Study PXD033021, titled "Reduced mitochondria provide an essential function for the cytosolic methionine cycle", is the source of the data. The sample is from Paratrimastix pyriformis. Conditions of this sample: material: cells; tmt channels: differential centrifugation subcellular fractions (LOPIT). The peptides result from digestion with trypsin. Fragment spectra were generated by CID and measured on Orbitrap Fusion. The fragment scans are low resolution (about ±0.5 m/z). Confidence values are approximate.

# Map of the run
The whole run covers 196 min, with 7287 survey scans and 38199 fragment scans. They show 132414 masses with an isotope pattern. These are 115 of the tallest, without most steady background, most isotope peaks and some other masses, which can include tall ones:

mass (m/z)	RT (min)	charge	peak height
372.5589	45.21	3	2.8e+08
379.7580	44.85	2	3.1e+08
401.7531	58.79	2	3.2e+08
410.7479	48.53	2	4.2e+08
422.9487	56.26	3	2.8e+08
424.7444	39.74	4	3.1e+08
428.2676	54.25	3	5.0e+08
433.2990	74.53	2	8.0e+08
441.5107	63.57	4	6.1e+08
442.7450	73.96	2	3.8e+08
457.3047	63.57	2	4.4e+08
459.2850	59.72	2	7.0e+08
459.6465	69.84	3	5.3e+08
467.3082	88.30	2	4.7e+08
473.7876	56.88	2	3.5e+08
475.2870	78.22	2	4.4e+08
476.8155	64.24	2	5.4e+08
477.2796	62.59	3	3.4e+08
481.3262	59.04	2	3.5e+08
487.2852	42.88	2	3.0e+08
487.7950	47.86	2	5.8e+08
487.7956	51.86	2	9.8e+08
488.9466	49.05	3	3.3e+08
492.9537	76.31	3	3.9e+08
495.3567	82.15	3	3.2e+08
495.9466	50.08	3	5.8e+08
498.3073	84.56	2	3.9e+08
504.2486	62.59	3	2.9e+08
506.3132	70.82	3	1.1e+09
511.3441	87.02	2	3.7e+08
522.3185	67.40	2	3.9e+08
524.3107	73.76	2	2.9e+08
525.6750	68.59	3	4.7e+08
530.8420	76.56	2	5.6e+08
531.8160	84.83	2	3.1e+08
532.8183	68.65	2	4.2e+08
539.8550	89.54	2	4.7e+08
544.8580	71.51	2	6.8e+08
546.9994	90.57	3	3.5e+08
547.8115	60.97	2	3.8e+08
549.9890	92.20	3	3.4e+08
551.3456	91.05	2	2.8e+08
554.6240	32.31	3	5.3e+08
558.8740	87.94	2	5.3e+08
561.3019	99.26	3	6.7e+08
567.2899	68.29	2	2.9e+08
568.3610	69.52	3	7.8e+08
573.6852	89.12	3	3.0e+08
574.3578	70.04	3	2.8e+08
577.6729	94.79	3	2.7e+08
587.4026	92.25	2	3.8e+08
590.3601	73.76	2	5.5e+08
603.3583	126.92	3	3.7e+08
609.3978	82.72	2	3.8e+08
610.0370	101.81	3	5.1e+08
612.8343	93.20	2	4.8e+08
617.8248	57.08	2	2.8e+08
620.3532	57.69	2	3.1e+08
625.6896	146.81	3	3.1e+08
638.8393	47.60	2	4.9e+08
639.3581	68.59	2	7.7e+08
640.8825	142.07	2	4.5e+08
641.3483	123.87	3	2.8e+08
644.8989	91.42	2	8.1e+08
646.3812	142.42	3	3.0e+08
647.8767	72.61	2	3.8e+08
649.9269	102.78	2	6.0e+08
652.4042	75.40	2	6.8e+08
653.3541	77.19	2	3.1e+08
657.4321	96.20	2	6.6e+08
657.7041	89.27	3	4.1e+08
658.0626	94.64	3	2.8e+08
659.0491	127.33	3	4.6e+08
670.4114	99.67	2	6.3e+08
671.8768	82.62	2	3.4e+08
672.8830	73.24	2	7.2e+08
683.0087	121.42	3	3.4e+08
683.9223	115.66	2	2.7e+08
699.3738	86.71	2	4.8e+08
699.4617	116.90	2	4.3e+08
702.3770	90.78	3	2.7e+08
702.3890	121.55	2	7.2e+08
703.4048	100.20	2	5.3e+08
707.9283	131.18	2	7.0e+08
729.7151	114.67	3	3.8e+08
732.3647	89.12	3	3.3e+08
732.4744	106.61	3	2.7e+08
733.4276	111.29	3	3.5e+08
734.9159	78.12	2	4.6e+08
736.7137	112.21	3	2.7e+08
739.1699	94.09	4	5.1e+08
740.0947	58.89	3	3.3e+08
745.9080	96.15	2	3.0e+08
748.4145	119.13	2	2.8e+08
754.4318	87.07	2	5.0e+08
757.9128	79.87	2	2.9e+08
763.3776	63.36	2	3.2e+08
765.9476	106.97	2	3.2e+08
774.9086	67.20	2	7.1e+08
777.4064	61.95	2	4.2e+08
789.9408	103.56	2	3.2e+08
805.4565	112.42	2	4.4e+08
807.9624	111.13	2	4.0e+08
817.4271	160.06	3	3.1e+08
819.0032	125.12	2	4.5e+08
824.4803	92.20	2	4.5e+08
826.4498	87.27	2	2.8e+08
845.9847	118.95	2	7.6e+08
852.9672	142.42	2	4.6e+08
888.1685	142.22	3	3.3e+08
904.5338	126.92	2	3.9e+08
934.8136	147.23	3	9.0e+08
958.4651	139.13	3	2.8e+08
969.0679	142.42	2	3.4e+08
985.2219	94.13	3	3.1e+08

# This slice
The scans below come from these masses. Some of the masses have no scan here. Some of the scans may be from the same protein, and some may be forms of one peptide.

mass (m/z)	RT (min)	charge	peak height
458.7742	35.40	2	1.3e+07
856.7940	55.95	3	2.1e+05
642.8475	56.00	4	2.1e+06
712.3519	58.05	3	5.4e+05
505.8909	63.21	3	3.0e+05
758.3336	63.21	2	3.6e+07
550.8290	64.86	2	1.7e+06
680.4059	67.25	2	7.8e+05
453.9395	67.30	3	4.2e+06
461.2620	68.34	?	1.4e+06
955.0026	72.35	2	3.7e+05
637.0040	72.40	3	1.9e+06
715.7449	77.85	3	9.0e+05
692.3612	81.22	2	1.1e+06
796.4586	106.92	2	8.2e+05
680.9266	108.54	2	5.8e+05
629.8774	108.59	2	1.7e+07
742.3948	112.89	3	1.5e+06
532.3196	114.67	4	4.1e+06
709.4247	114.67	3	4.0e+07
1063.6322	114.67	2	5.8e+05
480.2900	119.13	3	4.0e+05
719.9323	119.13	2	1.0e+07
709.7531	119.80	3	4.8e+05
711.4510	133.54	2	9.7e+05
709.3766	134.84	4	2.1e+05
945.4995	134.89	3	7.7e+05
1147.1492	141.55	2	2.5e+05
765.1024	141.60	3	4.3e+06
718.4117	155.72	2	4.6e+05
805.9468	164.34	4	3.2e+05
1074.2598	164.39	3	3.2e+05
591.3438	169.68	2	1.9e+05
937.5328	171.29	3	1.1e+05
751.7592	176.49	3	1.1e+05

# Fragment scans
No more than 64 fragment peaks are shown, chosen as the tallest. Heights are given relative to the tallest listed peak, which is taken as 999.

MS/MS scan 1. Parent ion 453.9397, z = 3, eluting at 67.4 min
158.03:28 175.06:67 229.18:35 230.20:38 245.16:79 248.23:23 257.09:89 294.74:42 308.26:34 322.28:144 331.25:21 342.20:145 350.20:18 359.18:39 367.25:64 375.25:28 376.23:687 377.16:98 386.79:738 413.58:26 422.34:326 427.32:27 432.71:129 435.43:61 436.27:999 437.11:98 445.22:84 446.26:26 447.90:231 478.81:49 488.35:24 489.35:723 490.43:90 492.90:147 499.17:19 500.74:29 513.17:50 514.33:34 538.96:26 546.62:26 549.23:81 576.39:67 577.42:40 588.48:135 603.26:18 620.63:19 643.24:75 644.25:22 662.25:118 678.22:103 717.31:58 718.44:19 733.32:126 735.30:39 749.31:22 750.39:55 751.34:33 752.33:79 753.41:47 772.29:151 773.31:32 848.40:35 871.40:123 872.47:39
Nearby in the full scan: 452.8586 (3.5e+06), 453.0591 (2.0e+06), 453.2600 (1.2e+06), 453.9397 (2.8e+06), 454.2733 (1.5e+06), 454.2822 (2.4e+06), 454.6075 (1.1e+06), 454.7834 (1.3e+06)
Peptide: [+229.1629]-HFEEVIK[+229.1629]
Certainty: 0.99
Annotation:
245.16  y2^2+
322.28  b3^2+
367.25  b1
376.23  y1
377.16  y1 isotope
386.79  b4^2+
436.27  b5^2+
447.90  prec-18^3+
489.35  y2
490.43  y2 isotope
492.90  b6^2+
588.48  y3
643.24  b3
644.25  b3 isotope
772.29  b4
773.31  b4 isotope
871.40  b5
872.47  b5 isotope

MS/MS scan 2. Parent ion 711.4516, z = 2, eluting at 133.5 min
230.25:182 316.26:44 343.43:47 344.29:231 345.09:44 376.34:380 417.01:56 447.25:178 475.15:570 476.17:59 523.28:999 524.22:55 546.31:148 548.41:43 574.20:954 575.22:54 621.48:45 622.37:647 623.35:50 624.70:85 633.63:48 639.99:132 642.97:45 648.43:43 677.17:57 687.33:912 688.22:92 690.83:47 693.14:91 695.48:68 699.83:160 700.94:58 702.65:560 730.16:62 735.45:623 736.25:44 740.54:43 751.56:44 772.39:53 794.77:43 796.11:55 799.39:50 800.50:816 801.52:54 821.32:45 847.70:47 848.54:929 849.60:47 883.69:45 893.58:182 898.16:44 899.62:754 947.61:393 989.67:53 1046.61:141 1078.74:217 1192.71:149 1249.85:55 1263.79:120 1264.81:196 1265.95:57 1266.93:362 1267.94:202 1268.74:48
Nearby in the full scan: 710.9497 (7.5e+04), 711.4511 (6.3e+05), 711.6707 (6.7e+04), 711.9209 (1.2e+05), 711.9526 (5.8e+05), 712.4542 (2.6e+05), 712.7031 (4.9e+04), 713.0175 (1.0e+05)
Peptide: [+229.1629]-NMVLLVFK[+229.1629]
Certainty: 0.99
Annotation:
316.26  a1
344.29  b1
376.34  y1
447.25  a2
475.15  b2
476.17  b2 isotope
523.28  y2
524.22  y2 isotope
546.31  a3
574.20  b3
575.22  b3 isotope
622.37  y3
623.35  y3 isotope
687.33  b4
688.22  b4 isotope
702.65  prec-18^2+
735.45  y4
736.25  y4 isotope
800.50  b5
801.52  b5 isotope
848.54  y5
849.60  y5 isotope
899.62  b6
947.61  y6
1046.61  b7
1078.74  y7

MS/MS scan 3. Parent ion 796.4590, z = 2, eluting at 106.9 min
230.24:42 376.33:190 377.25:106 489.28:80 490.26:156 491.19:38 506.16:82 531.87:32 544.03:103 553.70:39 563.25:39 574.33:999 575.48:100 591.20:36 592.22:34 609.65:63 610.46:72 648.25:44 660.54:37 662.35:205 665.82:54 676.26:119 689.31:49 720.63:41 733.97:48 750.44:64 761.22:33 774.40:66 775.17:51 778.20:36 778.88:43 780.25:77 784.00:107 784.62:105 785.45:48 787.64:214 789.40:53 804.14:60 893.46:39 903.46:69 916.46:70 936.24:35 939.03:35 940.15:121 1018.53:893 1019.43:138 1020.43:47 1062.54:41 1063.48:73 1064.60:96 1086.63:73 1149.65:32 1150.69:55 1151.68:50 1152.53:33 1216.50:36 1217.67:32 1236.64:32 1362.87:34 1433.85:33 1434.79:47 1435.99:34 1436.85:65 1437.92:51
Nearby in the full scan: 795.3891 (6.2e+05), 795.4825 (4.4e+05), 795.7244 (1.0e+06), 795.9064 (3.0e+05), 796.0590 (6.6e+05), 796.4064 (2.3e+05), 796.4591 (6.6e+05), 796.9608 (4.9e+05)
Peptide: [+229.1629]-FEGILNDPTK[+229.1629]
Certainty: 0.99
Annotation:
376.33  y1
506.16  b2
544.03  y8^2+
563.25  b3
574.33  y3
575.48  y3 isotope
648.25  a4
676.26  b4
689.31  y4
787.64  prec-18^2+
789.40  b5
903.46  b6
916.46  y6
1018.53  b7
1019.43  b7 isotope
1086.63  y8
1216.50  b9
1217.67  b9 isotope

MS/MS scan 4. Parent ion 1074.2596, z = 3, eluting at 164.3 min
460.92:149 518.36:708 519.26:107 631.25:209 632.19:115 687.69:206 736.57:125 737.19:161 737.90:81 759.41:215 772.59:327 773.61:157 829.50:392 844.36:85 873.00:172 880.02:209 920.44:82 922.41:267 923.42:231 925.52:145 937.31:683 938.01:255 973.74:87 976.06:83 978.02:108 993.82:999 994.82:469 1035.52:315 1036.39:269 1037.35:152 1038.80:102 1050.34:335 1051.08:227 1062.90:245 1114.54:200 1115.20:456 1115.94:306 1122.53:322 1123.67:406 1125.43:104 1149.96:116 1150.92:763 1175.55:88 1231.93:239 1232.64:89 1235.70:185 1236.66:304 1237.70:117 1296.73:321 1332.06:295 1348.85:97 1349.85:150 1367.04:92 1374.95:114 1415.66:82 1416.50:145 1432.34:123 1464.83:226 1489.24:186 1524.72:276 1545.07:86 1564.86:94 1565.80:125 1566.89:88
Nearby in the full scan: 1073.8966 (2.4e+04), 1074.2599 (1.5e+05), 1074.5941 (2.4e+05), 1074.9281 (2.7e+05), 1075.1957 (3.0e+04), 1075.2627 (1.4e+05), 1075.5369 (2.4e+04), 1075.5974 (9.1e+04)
Peptide: [+229.1629]-AFK[+229.1629]DDPQIVALTDLIEAYQASNIAR
Certainty: 0.99
Annotation:
460.92  b4^2+
518.36  b5^2+
631.25  y6
632.19  y6 isotope
687.69  b8^2+
737.19  b9^2+
759.41  y7
772.59  b10^2+
920.44  b4
922.41  y8
937.31  b13^2+
993.82  b14^2+
1035.52  b5
1050.34  b15^2+
1114.54  b16^2+ or b6-18
1122.53  y10
1150.92  y21^2+
1231.93  b18^2+
1232.64  a7
1235.70  y11
1348.85  y12
1374.95  b21^2+
1564.86  y14

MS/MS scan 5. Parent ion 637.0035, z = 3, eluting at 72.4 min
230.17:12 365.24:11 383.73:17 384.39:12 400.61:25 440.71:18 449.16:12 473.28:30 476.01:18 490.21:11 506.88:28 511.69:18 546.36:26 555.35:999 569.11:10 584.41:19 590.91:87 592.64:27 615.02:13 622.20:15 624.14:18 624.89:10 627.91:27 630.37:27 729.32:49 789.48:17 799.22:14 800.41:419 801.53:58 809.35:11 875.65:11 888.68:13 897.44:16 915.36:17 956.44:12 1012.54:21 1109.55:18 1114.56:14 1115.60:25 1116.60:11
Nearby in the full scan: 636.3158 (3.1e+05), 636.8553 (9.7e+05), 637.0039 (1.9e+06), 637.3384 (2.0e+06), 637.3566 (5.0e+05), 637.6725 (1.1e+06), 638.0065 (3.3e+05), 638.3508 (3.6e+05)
Peptide: [+229.1629]-AEEAVAPPPDDDPK[+229.1629]
Certainty: 0.90
Annotation:
473.28  y2
506.88  y7^2+
555.35  y8^2+
590.91  y9^2+
630.37  b4
729.32  b5
800.41  b6
801.53  b6 isotope
1012.54  y7
1109.55  y8

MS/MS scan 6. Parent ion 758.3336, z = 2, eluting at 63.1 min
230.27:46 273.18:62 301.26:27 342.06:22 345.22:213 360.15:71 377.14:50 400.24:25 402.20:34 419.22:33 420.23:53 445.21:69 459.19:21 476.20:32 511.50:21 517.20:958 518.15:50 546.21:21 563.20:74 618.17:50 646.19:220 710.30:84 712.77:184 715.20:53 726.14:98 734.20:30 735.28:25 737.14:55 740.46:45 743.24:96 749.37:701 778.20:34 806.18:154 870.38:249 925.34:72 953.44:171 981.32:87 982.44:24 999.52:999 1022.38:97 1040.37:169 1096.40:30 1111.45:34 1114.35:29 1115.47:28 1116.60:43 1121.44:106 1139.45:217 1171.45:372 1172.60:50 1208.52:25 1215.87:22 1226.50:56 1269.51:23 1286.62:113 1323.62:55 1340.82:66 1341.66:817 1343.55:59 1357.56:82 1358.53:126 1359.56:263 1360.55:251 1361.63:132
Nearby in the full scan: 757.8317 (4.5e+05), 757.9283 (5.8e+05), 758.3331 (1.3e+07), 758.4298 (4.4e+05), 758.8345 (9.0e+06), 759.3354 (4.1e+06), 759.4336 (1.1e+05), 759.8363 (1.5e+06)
Peptide: [+229.1629]-DGDEC[+57.0215]FSVSDR
Certainty: 0.99
Annotation:
345.22  b1
360.15  y3-17
377.14  y3
402.20  b2
459.19  y4-17
476.20  y4
517.20  b3
518.15  b3 isotope
546.21  y5-17
563.20  y5
646.19  b4
710.30  y6
749.37  prec-18^2+
806.18  b5
870.38  y7
925.34  a6
953.44  b6
981.32  y8-18
999.52  y8
1022.38  b7-18
1040.37  b7
1096.40  y9-18
1111.45  a8
1114.35  y9
1121.44  b8-18
1139.45  b8
1171.45  y10
1172.60  y10 isotope
1208.52  b9-18
1226.50  b9
1323.62  b10-18
1341.66  b10

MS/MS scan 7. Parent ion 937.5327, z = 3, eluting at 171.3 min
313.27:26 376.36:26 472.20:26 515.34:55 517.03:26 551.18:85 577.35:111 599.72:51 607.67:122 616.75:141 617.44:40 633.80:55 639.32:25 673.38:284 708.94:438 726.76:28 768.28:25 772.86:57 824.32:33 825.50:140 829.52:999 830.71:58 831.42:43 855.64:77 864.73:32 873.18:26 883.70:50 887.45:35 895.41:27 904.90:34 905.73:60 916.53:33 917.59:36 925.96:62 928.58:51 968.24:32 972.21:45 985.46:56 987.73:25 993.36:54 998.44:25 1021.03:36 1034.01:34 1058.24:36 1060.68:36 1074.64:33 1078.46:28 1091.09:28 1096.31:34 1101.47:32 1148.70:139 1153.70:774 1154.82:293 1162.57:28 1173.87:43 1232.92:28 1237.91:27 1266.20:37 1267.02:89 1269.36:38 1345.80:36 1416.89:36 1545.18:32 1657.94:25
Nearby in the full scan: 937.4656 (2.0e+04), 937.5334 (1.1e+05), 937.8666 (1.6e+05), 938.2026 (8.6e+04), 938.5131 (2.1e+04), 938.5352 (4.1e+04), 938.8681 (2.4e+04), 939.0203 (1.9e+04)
Peptide: [+229.1629]-LQIYAVDSLLAQLPAC[+57.0215]PNVQLVR
Certainty: 0.90
Annotation:
515.34  y4
577.35  y10^2+
616.75  b9^2+
633.80  y11^2+
673.38  b10^2+
708.94  b11^2+
825.50  y7
829.52  b13^2+
917.59  b6
985.46  y8
1148.70  b19^2+
1153.70  y10
1154.82  y10 isotope
1232.92  b9
1269.36  b21^2+
1345.80  b10
1416.89  b11
1657.94  b13

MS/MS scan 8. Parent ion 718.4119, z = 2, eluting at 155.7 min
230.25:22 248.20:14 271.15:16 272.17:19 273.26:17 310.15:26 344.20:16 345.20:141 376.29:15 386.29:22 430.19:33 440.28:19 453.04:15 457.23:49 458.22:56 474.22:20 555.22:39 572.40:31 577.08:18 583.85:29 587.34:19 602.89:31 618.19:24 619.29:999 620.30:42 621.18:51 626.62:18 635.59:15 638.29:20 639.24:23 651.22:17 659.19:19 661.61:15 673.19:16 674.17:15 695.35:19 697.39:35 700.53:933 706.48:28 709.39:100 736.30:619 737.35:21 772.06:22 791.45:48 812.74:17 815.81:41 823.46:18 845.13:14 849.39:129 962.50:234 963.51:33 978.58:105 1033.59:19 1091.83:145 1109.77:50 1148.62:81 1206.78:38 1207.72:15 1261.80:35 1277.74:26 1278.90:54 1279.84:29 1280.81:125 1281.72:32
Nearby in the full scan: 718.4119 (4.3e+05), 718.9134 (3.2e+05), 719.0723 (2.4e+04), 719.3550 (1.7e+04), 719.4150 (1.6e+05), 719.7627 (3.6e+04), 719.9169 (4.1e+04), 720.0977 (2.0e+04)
Peptide: [+229.1629]-DIYDLLWLR
Certainty: 0.99
Annotation:
345.20  b1
430.19  a2
457.23  y3-17
458.22  b2
474.22  y3
621.18  b3
700.53  y5
709.39  prec-18^2+
736.30  b4
737.35  b4 isotope
849.39  b5
962.50  b6
963.51  b6 isotope
978.58  y7
1091.83  y8
1148.62  b7
1261.80  b8

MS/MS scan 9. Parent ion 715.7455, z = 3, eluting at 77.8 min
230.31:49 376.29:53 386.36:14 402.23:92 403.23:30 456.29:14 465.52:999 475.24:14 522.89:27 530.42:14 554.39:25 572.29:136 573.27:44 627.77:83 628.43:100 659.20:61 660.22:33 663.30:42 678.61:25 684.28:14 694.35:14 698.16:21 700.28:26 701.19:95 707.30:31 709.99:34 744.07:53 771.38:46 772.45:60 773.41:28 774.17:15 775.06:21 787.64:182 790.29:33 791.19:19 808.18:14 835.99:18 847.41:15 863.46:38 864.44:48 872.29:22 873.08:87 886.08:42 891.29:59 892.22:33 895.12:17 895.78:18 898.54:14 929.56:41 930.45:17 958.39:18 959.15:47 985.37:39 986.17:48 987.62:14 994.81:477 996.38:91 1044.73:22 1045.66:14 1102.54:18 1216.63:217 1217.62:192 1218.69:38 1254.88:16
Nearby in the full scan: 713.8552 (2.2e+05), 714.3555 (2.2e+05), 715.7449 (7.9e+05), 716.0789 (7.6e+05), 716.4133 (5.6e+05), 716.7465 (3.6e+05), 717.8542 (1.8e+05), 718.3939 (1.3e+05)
Peptide: [+229.1629]-GDQEMTPIDK[+229.1629]PVK[+229.1629]
Certainty: 0.99
Annotation:
376.29  y1
402.23  b2
403.23  b2 isotope
465.52  y4^2+
522.89  y5^2+
554.39  y3-18
572.29  y3
573.27  y3 isotope
627.77  y7^2+
659.20  b4
660.22  b4 isotope
678.61  y8^2+
709.99  prec-18^3+
744.07  y9^2+
772.45  b5-18
773.41  b5-18 isotope
787.64  b10^2+
790.29  b5
791.19  b5 isotope
891.29  b6
892.22  b6 isotope
929.56  y4
930.45  y4 isotope
1044.73  y5
1045.66  y5 isotope
1216.63  b9
1217.62  b9 isotope

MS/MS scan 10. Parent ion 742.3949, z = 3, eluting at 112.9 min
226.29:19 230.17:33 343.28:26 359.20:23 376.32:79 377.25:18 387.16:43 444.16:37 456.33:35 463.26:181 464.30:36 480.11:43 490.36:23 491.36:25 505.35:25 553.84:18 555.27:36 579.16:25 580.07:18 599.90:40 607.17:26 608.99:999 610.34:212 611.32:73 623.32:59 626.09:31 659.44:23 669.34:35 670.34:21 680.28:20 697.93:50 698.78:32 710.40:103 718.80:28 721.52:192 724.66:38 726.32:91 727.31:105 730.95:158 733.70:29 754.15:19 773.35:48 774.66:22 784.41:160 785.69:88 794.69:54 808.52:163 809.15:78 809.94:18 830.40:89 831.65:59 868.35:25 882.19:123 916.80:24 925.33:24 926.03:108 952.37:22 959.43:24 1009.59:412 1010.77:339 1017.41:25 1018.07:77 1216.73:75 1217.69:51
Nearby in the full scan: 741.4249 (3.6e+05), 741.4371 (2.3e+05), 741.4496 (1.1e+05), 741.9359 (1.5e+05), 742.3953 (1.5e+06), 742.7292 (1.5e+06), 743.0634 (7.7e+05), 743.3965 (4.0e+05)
Peptide: [+229.1629]-LIVNDPQPC[+57.0215]EGYFSK[+229.1629]
Certainty: 0.99
Annotation:
343.28  b1
359.20  y1-17
376.32  y1
377.25  y1 isotope
387.16  y4^2+
456.33  b2
463.26  y2
464.30  y2 isotope
505.35  b7^2+
555.27  b3
608.99  y8^2+
610.34  y3
611.32  y3 isotope
669.34  b4
721.52  y10^2+
727.31  b11^2+
773.35  y4
784.41  b5
808.52  b12^2+
830.40  y5
882.19  b13^2+
959.43  y6
1009.59  b7

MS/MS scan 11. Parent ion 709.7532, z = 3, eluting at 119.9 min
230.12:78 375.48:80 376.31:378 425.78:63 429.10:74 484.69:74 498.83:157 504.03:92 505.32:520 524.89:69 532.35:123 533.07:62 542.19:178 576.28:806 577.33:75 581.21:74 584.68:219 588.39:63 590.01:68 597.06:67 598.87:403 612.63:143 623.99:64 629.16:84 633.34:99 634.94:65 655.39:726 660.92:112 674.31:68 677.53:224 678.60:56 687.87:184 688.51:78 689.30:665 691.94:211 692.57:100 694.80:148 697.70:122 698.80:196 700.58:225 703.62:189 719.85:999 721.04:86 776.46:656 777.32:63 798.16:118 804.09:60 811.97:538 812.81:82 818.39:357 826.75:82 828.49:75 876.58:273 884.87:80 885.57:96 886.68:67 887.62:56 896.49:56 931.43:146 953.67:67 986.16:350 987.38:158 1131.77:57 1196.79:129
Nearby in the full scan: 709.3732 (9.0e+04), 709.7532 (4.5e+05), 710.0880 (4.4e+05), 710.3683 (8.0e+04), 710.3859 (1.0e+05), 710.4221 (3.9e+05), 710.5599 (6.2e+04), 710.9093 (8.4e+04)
Peptide: [+229.1629]-ELRPAAQ[+0.9840]SILELAEK[+229.1629]
Certainty: 0.90
Annotation:
376.31  y1
498.83  b7^2+
505.32  y2
542.19  b8^2+
576.28  y3
577.33  y3 isotope
598.87  b9^2+
655.39  b10^2+
689.30  y4
719.85  b11^2+
776.46  b12^2+
811.97  b13^2+
818.39  y5
828.49  y13^2+
876.58  b14^2+
884.87  y14^2+
931.43  y6
1131.77  y8
1196.79  b9

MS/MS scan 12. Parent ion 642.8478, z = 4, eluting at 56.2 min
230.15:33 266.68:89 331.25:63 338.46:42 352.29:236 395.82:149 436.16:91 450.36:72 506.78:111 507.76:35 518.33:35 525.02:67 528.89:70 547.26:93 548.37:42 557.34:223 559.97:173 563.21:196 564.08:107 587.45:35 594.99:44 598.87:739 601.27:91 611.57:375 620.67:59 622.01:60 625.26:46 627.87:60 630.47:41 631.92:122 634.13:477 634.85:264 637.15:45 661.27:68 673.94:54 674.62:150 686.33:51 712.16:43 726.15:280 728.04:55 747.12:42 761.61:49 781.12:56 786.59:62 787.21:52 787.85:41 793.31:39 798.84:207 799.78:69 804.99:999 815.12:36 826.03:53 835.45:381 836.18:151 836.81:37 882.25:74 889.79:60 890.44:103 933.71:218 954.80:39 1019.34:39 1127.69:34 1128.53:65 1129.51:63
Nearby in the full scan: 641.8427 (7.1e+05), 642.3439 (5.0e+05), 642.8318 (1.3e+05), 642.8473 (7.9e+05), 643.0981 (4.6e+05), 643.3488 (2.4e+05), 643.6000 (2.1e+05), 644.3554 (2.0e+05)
Peptide: [+229.1629]-TSERPVPPEVEAQEEEK[+229.1629]R
Certainty: 0.99
Annotation:
266.68  y2^2+
331.25  b1
352.29  b4^2+
395.82  y4^2+
547.26  b3
548.37  b3 isotope
557.34  y12^3+
559.97  y7^2+
611.57  b9^2+
673.94  y9^2+
686.33  b4-17
726.15  b11^2+
761.61  b12^2+
787.21  y11^2+
798.84  b17^3+
835.45  y12^2+
890.44  b14^2+
933.71  y14^2+

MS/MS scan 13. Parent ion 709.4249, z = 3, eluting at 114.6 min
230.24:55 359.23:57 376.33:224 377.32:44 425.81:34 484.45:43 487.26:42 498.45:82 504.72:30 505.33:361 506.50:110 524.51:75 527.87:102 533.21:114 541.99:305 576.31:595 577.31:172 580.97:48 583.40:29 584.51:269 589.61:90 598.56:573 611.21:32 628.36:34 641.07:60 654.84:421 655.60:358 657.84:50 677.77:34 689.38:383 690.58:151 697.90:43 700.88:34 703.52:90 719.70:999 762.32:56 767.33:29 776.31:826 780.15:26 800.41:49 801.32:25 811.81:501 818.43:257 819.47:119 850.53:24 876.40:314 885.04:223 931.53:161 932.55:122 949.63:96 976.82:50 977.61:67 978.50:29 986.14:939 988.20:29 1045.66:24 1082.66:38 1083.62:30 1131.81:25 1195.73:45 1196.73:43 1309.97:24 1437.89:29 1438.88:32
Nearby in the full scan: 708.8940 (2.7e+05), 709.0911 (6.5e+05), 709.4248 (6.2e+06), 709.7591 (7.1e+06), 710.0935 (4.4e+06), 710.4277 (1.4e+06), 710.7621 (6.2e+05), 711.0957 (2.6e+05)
Compared with scan 11, this peptide measures about 0.98 Da lighter. The peaks in common include that scan's b13^2+, b14^2+, y1, y2, y3, y4, y5 and y6.
Peptide: [+229.1629]-ELRPAAQSILELAEK[+229.1629]
Certainty: 0.99
Annotation:
376.33  y1
377.32  y1 isotope
487.26  y2-18
498.45  b7^2+
505.33  y2
506.50  y2 isotope
533.21  b8-18^2+ or b8-17^2+
541.99  b8^2+
576.31  y3
577.31  y3 isotope
598.56  b9^2+
628.36  b3
654.84  b10^2+
689.38  y4
690.58  y4 isotope
703.52  prec-18^3+
719.70  b11^2+
776.31  b12^2+
800.41  y5-18
801.32  y5-18 isotope
811.81  b13^2+
818.43  y5
819.47  y5 isotope
850.53  b6-17
876.40  b14^2+
931.53  y6
932.55  y6 isotope
977.61  b7-18
1082.66  b8
1083.62  b8 isotope
1195.73  b9
1437.89  b11
1438.88  b11 isotope

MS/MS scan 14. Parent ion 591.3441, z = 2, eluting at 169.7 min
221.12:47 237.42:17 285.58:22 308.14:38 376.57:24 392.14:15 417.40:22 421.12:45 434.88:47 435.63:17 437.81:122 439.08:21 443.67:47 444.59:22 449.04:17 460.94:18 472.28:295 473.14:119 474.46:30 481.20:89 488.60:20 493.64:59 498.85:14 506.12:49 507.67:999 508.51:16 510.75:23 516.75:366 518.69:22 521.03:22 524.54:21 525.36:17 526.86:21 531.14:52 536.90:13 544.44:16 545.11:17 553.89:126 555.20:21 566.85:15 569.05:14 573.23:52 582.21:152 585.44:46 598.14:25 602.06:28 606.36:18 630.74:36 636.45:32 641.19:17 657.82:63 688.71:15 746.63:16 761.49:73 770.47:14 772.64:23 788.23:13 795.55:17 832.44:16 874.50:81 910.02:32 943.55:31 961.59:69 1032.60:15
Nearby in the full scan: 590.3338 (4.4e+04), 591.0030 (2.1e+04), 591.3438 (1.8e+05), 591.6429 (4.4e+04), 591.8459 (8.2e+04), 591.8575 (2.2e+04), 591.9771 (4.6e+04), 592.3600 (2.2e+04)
Peptide: [+229.1629]-AILAYLSAM
Certainty: 0.80
Other candidates: another sequence or form (prob. 0.20)
Annotation:
221.12  y2
308.14  y3
421.12  y4
582.21  prec-18^2+
761.49  b5
874.50  b6
943.55  b7-18
961.59  b7
1032.60  b8

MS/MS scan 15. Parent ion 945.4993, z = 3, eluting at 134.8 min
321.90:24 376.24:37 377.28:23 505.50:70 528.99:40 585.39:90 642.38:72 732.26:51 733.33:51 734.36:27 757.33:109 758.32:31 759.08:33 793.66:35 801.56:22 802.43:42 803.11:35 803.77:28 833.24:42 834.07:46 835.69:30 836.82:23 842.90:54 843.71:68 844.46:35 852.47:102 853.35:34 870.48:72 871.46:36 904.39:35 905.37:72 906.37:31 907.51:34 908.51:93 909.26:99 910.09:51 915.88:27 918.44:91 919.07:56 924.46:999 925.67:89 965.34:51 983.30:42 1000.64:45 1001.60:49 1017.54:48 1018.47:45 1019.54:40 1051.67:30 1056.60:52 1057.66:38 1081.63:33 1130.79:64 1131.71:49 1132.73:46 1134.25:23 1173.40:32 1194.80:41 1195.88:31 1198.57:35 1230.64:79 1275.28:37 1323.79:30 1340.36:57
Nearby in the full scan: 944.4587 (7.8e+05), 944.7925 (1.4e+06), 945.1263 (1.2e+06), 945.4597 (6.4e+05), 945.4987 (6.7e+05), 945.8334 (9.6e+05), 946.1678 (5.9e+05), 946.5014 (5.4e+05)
Peptide: [+229.1629]-FLSQTGM[+15.9949]AIELNDLWIDHEK[+229.1629]
Certainty: 0.99
Annotation:
376.24  y1
585.39  y7^2+ or y12^3+
642.38  y3
757.33  y4
758.32  y4 isotope
852.47  y5-18
853.35  y5-18 isotope
870.48  y5
871.46  y5 isotope
1056.60  y6
1057.66  y6 isotope
1081.63  b8
1323.79  b10

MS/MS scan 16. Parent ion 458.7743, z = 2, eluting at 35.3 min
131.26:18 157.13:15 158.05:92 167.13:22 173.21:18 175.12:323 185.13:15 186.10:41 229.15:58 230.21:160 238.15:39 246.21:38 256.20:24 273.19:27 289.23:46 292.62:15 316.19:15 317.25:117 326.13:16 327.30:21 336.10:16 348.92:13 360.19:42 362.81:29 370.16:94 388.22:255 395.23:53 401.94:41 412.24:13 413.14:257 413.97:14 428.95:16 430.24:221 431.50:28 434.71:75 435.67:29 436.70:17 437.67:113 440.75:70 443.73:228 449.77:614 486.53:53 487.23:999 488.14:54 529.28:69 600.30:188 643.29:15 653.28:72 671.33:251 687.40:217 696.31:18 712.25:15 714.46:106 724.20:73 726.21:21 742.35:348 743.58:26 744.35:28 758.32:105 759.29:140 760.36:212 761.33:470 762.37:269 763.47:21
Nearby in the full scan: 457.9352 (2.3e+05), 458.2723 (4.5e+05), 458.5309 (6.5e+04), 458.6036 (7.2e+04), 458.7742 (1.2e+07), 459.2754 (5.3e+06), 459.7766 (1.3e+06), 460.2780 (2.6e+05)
Peptide: [+229.1629]-SAVPSAR
Certainty: 0.75
Other candidates: another sequence or form (prob. 0.25)
Annotation:
158.05  y1-17
175.12  y1
229.15  y2-17
246.21  y2
289.23  a1
317.25  b1
360.19  a2
370.16  b2-18
388.22  b2
413.14  y4-17
413.97  y4-17 isotope
430.24  y4
449.77  prec-18^2+
487.23  b3
488.14  b3 isotope
529.28  y5
600.30  y6
653.28  b5-18
671.33  b5
742.35  b6

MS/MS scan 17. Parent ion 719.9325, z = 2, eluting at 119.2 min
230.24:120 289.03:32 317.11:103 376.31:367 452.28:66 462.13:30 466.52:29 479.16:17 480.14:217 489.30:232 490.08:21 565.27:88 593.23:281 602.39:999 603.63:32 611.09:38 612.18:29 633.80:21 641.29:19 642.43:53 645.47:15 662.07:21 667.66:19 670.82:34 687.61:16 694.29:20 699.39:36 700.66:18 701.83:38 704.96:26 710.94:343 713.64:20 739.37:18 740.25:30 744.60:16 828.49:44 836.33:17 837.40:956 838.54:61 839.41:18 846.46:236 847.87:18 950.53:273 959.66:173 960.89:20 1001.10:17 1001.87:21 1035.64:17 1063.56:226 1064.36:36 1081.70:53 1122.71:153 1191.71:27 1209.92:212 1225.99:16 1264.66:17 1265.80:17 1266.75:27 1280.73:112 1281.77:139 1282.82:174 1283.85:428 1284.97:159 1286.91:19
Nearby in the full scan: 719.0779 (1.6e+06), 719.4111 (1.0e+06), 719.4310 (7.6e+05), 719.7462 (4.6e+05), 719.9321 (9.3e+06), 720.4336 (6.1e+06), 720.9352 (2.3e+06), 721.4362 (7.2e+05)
Peptide: [+229.1629]-SYIEDLLK[+229.1629]
Certainty: 0.99
Annotation:
289.03  a1
317.11  b1
376.31  y1
452.28  a2
462.13  b2-18
480.14  b2
489.30  y2
565.27  a3
593.23  b3
602.39  y3
699.39  y4-18
710.94  prec-18^2+
828.49  y5-18
837.40  b5
838.54  b5 isotope
846.46  y5
950.53  b6
959.66  y6
1063.56  b7
1122.71  y7

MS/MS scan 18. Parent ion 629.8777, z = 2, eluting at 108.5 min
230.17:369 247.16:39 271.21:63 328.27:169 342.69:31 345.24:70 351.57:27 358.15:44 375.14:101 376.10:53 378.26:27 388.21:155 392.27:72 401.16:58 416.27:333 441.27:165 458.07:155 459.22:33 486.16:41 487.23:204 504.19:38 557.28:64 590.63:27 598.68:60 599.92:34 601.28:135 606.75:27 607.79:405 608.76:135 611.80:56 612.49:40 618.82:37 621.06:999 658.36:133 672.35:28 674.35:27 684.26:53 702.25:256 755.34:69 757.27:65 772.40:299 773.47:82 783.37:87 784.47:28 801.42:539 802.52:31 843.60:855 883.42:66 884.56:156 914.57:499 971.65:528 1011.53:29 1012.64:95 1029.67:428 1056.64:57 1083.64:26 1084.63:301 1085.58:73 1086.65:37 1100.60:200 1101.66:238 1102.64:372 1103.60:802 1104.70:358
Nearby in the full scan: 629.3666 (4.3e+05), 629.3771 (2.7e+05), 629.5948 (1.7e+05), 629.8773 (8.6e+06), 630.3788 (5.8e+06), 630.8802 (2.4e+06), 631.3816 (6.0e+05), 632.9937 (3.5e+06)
Peptide: [+229.1629]-WANTVLGLR
Certainty: 0.99
Annotation:
271.21  y2-17
328.27  y3-17
345.24  y3
388.21  a1
416.27  b1
441.27  y4-17
487.23  b2
557.28  y5
601.28  b3
621.06  prec-18^2+
658.36  y6
674.35  a4
684.26  b4-18
702.25  b4
755.34  y7-17
772.40  y7
773.47  y7 isotope
783.37  b5-18
801.42  b5
802.52  b5 isotope
843.60  y8
914.57  b6
971.65  b7
1056.64  a8
1084.63  b8
1085.58  b8 isotope

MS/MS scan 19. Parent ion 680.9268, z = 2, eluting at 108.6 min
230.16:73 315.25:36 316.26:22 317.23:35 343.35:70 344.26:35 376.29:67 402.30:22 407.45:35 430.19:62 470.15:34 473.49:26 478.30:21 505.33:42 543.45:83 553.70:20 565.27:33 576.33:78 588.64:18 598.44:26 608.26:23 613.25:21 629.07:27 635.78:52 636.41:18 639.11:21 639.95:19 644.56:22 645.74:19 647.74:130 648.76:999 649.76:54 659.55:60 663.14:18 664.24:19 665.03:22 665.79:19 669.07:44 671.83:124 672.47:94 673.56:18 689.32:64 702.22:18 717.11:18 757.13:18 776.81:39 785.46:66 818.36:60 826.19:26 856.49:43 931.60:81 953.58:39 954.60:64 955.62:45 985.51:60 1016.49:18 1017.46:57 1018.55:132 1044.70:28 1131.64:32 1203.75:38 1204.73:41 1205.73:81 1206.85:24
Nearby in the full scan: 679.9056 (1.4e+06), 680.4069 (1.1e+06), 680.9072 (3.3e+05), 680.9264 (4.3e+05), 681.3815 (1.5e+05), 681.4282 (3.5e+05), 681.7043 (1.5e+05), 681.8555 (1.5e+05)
Against scan 13, the neutral mass is about 765.41 Da lighter. The peaks in common include that scan's y1, y2, y3, y4, y5 and y6. Shifted by that mass: that scan's b8 to 317.23 (b1 here), b9 to 430.19 (b2 here).
Peptide: [+229.1629]-SILELAEK[+229.1629]
Certainty: 0.99
Annotation:
317.23  b1
376.29  y1
402.30  a2
430.19  b2
505.33  y2
543.45  b3
576.33  y3
671.83  prec-18^2+
689.32  y4
785.46  b5
818.36  y5
856.49  b6
931.60  y6
985.51  b7
1044.70  y7

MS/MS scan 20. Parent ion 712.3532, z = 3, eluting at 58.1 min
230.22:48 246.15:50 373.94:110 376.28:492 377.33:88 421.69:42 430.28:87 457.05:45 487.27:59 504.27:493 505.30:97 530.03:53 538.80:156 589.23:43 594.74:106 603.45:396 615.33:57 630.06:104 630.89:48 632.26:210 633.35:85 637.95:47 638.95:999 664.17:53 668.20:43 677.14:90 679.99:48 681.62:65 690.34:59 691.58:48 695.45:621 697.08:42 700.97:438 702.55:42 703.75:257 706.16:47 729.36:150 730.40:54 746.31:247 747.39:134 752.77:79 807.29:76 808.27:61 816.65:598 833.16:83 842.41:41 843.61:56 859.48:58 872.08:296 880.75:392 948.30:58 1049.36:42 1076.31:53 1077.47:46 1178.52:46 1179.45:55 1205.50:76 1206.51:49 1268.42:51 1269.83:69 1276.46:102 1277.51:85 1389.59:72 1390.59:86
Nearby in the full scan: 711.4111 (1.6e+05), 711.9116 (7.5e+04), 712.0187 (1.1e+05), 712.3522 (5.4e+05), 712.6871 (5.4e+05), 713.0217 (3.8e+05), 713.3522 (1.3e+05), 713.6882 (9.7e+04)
Peptide: [+229.1629]-QC[+57.0215]ADENEEALNQQK[+229.1629]
Certainty: 0.99
Annotation:
373.94  y4^2+
376.28  y1
377.33  y1 isotope
430.28  y5^2+
487.27  y2-17
504.27  y2
505.30  y2 isotope
538.80  b7^2+
589.23  b3
594.74  y8^2+
603.45  b8^2+
615.33  y3-17
632.26  y3
633.35  y3 isotope
638.95  b9^2+
695.45  b10^2+
729.36  y4-17
730.40  y4-17 isotope
746.31  y4
747.39  y4 isotope
807.29  b12-18^2+
816.65  b12^2+
833.16  b5
842.41  y5-17
859.48  y5
880.75  b13^2+
1076.31  b7
1077.47  b7 isotope
1205.50  b8
1206.51  b8 isotope
1276.46  b9
1277.51  b9 isotope
1389.59  b10

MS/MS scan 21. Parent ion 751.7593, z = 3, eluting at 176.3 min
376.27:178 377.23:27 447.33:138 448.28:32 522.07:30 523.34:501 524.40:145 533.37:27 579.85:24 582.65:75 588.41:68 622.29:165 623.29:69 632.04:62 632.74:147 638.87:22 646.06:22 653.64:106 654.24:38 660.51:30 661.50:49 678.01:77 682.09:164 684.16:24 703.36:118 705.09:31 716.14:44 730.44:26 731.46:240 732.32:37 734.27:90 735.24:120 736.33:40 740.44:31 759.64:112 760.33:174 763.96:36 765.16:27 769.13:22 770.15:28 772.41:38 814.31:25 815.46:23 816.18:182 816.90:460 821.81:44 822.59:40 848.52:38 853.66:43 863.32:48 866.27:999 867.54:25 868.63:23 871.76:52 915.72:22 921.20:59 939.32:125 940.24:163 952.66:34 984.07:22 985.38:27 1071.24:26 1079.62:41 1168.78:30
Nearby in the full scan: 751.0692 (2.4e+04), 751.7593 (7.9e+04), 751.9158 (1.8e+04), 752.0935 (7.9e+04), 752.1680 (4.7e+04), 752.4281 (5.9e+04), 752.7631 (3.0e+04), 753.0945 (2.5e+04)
Relative to scan 2, the neutral mass is about 831.37 Da heavier. Shared peaks include scan 2's y1, y2, y3, y4 and y5.
Peptide: [+229.1629]-EIDEFPTNMVLLVFK[+229.1629]
Certainty: 0.99
Annotation:
376.27  y1
377.23  y1 isotope
523.34  y2
524.40  y2 isotope
622.29  y3
623.29  y3 isotope
653.64  b9^2+
703.36  b10^2+
735.24  y4
736.33  y4 isotope
759.64  b11^2+
816.90  b12^2+
848.52  y5
863.32  b5
866.27  b13^2+
939.32  b14^2+ or y14-18^2+

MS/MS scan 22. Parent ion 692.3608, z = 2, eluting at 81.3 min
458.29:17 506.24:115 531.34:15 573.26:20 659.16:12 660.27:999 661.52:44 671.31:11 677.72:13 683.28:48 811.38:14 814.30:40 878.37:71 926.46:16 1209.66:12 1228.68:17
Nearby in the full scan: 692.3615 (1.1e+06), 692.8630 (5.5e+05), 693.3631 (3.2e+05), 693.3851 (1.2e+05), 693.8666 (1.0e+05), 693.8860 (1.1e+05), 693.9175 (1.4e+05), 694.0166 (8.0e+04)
Peptide: [+229.1629]-ESIM[+15.9949]GDAFIR
Certainty: 0.60
Other candidates: another sequence or form (prob. 0.40)
Annotation:
506.24  y4
531.34  a3
660.27  y6-18
683.28  prec-18^2+
878.37  b6
1209.66  b9

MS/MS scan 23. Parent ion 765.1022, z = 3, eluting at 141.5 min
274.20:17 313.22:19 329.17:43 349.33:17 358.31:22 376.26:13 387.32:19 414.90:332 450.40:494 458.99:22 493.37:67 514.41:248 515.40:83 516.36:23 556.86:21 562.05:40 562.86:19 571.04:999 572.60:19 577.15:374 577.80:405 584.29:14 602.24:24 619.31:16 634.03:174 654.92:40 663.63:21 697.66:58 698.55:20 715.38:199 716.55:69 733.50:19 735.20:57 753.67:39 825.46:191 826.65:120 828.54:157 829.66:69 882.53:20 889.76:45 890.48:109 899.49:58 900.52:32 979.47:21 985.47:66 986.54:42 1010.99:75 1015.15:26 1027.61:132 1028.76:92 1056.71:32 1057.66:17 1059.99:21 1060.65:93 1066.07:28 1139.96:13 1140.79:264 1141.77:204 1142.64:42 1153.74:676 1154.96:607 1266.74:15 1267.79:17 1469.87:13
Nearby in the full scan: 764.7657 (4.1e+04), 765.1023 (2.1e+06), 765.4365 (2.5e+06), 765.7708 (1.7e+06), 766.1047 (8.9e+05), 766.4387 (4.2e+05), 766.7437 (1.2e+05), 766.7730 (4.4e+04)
Compared with scan 7, this peptide measures about 517.29 Da lighter. Shared peaks include that scan's y7, y8, y10, y10^2+ and y11^2+. Shifted by that mass, divided by the ion's charge: scan 7's b9 to 715.38 (b5 here), b10 to 828.54 (b6 here), b10^2+ to 414.90 (b6^2+ here), b11 to 899.49 (b7 here), b11^2+ to 450.40 (b7^2+ here).
Peptide: [+229.1629]-AVDSLLAQLPAC[+57.0215]PNVQLVR
Certainty: 0.99
Annotation:
387.32  y3
414.90  b6^2+
450.40  b7^2+
493.37  y8^2+
514.41  b8^2+
562.05  b9-18^2+
571.04  b9^2+
577.80  y10^2+
602.24  b4
634.03  y11^2+
654.92  b11^2+
715.38  b5
716.55  b5 isotope
735.20  b12^2+
825.46  y7
826.65  y7 isotope
828.54  b6
829.66  b6 isotope
890.48  y16^2+ or b15^2+
899.49  b7
900.52  b7 isotope
985.47  y8
986.54  y8 isotope
1027.61  b8
1028.76  b8 isotope
1056.71  y9
1057.66  y9 isotope
1140.79  b9
1141.77  b9 isotope
1153.74  y10
1266.74  y11

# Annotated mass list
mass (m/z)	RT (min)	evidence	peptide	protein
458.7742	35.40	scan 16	[+229.1629]-SAVPSAR (uncertain)	-
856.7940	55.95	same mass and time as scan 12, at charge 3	[+229.1629]-TSERPVPPEVEAQEEEK[+229.1629]R	TPR-like protein (A0ABQ8USR8)
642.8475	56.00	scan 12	[+229.1629]-TSERPVPPEVEAQEEEK[+229.1629]R	TPR-like protein (A0ABQ8USR8)
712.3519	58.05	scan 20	[+229.1629]-QC[+57.0215]ADENEEALNQQK[+229.1629]	non-specific serine/threonine protein kinase (A0ABQ8US70)
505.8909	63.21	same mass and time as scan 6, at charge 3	[+229.1629]-DGDEC[+57.0215]FSVSDR	RING-type domain-containing protein (A0ABQ8UFE7)
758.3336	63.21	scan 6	[+229.1629]-DGDEC[+57.0215]FSVSDR	RING-type domain-containing protein (A0ABQ8UFE7)
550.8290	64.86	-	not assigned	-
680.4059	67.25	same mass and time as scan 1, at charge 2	[+229.1629]-HFEEVIK[+229.1629]	COP9 signalosome complex subunit 2 (A0ABQ8UHK6)
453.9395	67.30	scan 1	[+229.1629]-HFEEVIK[+229.1629]	COP9 signalosome complex subunit 2 (A0ABQ8UHK6)
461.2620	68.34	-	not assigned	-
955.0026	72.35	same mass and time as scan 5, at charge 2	[+229.1629]-AEEAVAPPPDDDPK[+229.1629]	TPR-like protein (A0ABQ8USR8)
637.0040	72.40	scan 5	[+229.1629]-AEEAVAPPPDDDPK[+229.1629]	TPR-like protein (A0ABQ8USR8)
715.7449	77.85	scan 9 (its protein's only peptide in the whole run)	[+229.1629]-GDQEMTPIDK[+229.1629]PVK[+229.1629]	Protoporphyrinogen oxidase (A0ABQ8U5F2) (rests on one peptide)
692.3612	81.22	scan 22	[+229.1629]-ESIM[+15.9949]GDAFIR (uncertain)	COP9 signalosome complex subunit 2 (A0ABQ8UHK6), if the peptide is right
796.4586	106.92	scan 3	[+229.1629]-FEGILNDPTK[+229.1629]	COP9 signalosome complex subunit 2 (A0ABQ8UHK6)
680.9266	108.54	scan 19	[+229.1629]-SILELAEK[+229.1629]	RING-type domain-containing protein (A0ABQ8UFE7)
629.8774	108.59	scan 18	[+229.1629]-WANTVLGLR	COP9 signalosome complex subunit 2 (A0ABQ8UHK6)
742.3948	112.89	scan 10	[+229.1629]-LIVNDPQPC[+57.0215]EGYFSK[+229.1629]	RING-type domain-containing protein (A0ABQ8UFE7)
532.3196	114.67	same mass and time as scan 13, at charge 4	[+229.1629]-ELRPAAQSILELAEK[+229.1629]	RING-type domain-containing protein (A0ABQ8UFE7)
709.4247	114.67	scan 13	[+229.1629]-ELRPAAQSILELAEK[+229.1629]	RING-type domain-containing protein (A0ABQ8UFE7)
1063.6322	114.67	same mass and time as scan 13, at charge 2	[+229.1629]-ELRPAAQSILELAEK[+229.1629]	RING-type domain-containing protein (A0ABQ8UFE7)
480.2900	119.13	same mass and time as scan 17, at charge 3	[+229.1629]-SYIEDLLK[+229.1629]	COP9 signalosome complex subunit 2 (A0ABQ8UHK6)
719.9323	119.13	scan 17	[+229.1629]-SYIEDLLK[+229.1629]	COP9 signalosome complex subunit 2 (A0ABQ8UHK6)
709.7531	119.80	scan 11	[+229.1629]-ELRPAAQ[+0.9840]SILELAEK[+229.1629]	RING-type domain-containing protein (A0ABQ8UFE7)
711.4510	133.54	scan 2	[+229.1629]-NMVLLVFK[+229.1629]	RING-type domain-containing protein (A0ABQ8UFE7)
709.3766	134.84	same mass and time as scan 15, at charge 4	[+229.1629]-FLSQTGM[+15.9949]AIELNDLWIDHEK[+229.1629]	RING-type domain-containing protein (A0ABQ8UFE7)
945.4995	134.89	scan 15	[+229.1629]-FLSQTGM[+15.9949]AIELNDLWIDHEK[+229.1629]	RING-type domain-containing protein (A0ABQ8UFE7)
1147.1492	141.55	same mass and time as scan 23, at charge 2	[+229.1629]-AVDSLLAQLPAC[+57.0215]PNVQLVR	RING-type domain-containing protein (A0ABQ8UFE7)
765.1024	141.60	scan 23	[+229.1629]-AVDSLLAQLPAC[+57.0215]PNVQLVR	RING-type domain-containing protein (A0ABQ8UFE7)
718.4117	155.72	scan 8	[+229.1629]-DIYDLLWLR	non-specific serine/threonine protein kinase (A0ABQ8US70)
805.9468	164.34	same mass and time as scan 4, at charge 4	[+229.1629]-AFK[+229.1629]DDPQIVALTDLIEAYQASNIAR	COP9 signalosome complex subunit 2 (A0ABQ8UHK6)
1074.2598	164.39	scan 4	[+229.1629]-AFK[+229.1629]DDPQIVALTDLIEAYQASNIAR	COP9 signalosome complex subunit 2 (A0ABQ8UHK6)
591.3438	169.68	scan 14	[+229.1629]-AILAYLSAM (uncertain)	TPR-like protein (A0ABQ8USR8), if the peptide is right
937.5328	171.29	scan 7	[+229.1629]-LQIYAVDSLLAQLPAC[+57.0215]PNVQLVR	RING-type domain-containing protein (A0ABQ8UFE7)
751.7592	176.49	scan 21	[+229.1629]-EIDEFPTNMVLLVFK[+229.1629]	RING-type domain-containing protein (A0ABQ8UFE7)

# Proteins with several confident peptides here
- Scans 1, 3, 4, 17 and 18: 5 peptides of COP9 signalosome complex subunit 2 (PAPYR_6561, A0ABQ8UHK6). These scans cover residues 207-213, 456-490, 502-509 and 584-592 of its 600 residues. Scan 22 may belong here too.
- Scans 2, 6, 7, 10, 11, 13, 15, 19, 21 and 23: 9 peptides of RING-type domain-containing protein (PAPYR_6404, A0ABQ8UFE7). These scans cover residues 89-103, 152-166, 491-513, 620-634, 657-667 and 715-734 of its 848 residues.
- Scans 5 and 12: 2 peptides of TPR-like protein (PAPYR_1346, A0ABQ8USR8). These scans cover residues 7-24 and 26-39 of its 458 residues. Scan 14 may belong here too.
- Scans 8 and 20: 2 peptides of non-specific serine/threonine protein kinase (PAPYR_2438, A0ABQ8US70). These scans cover residues 284-297 and 322-330 of its 597 residues.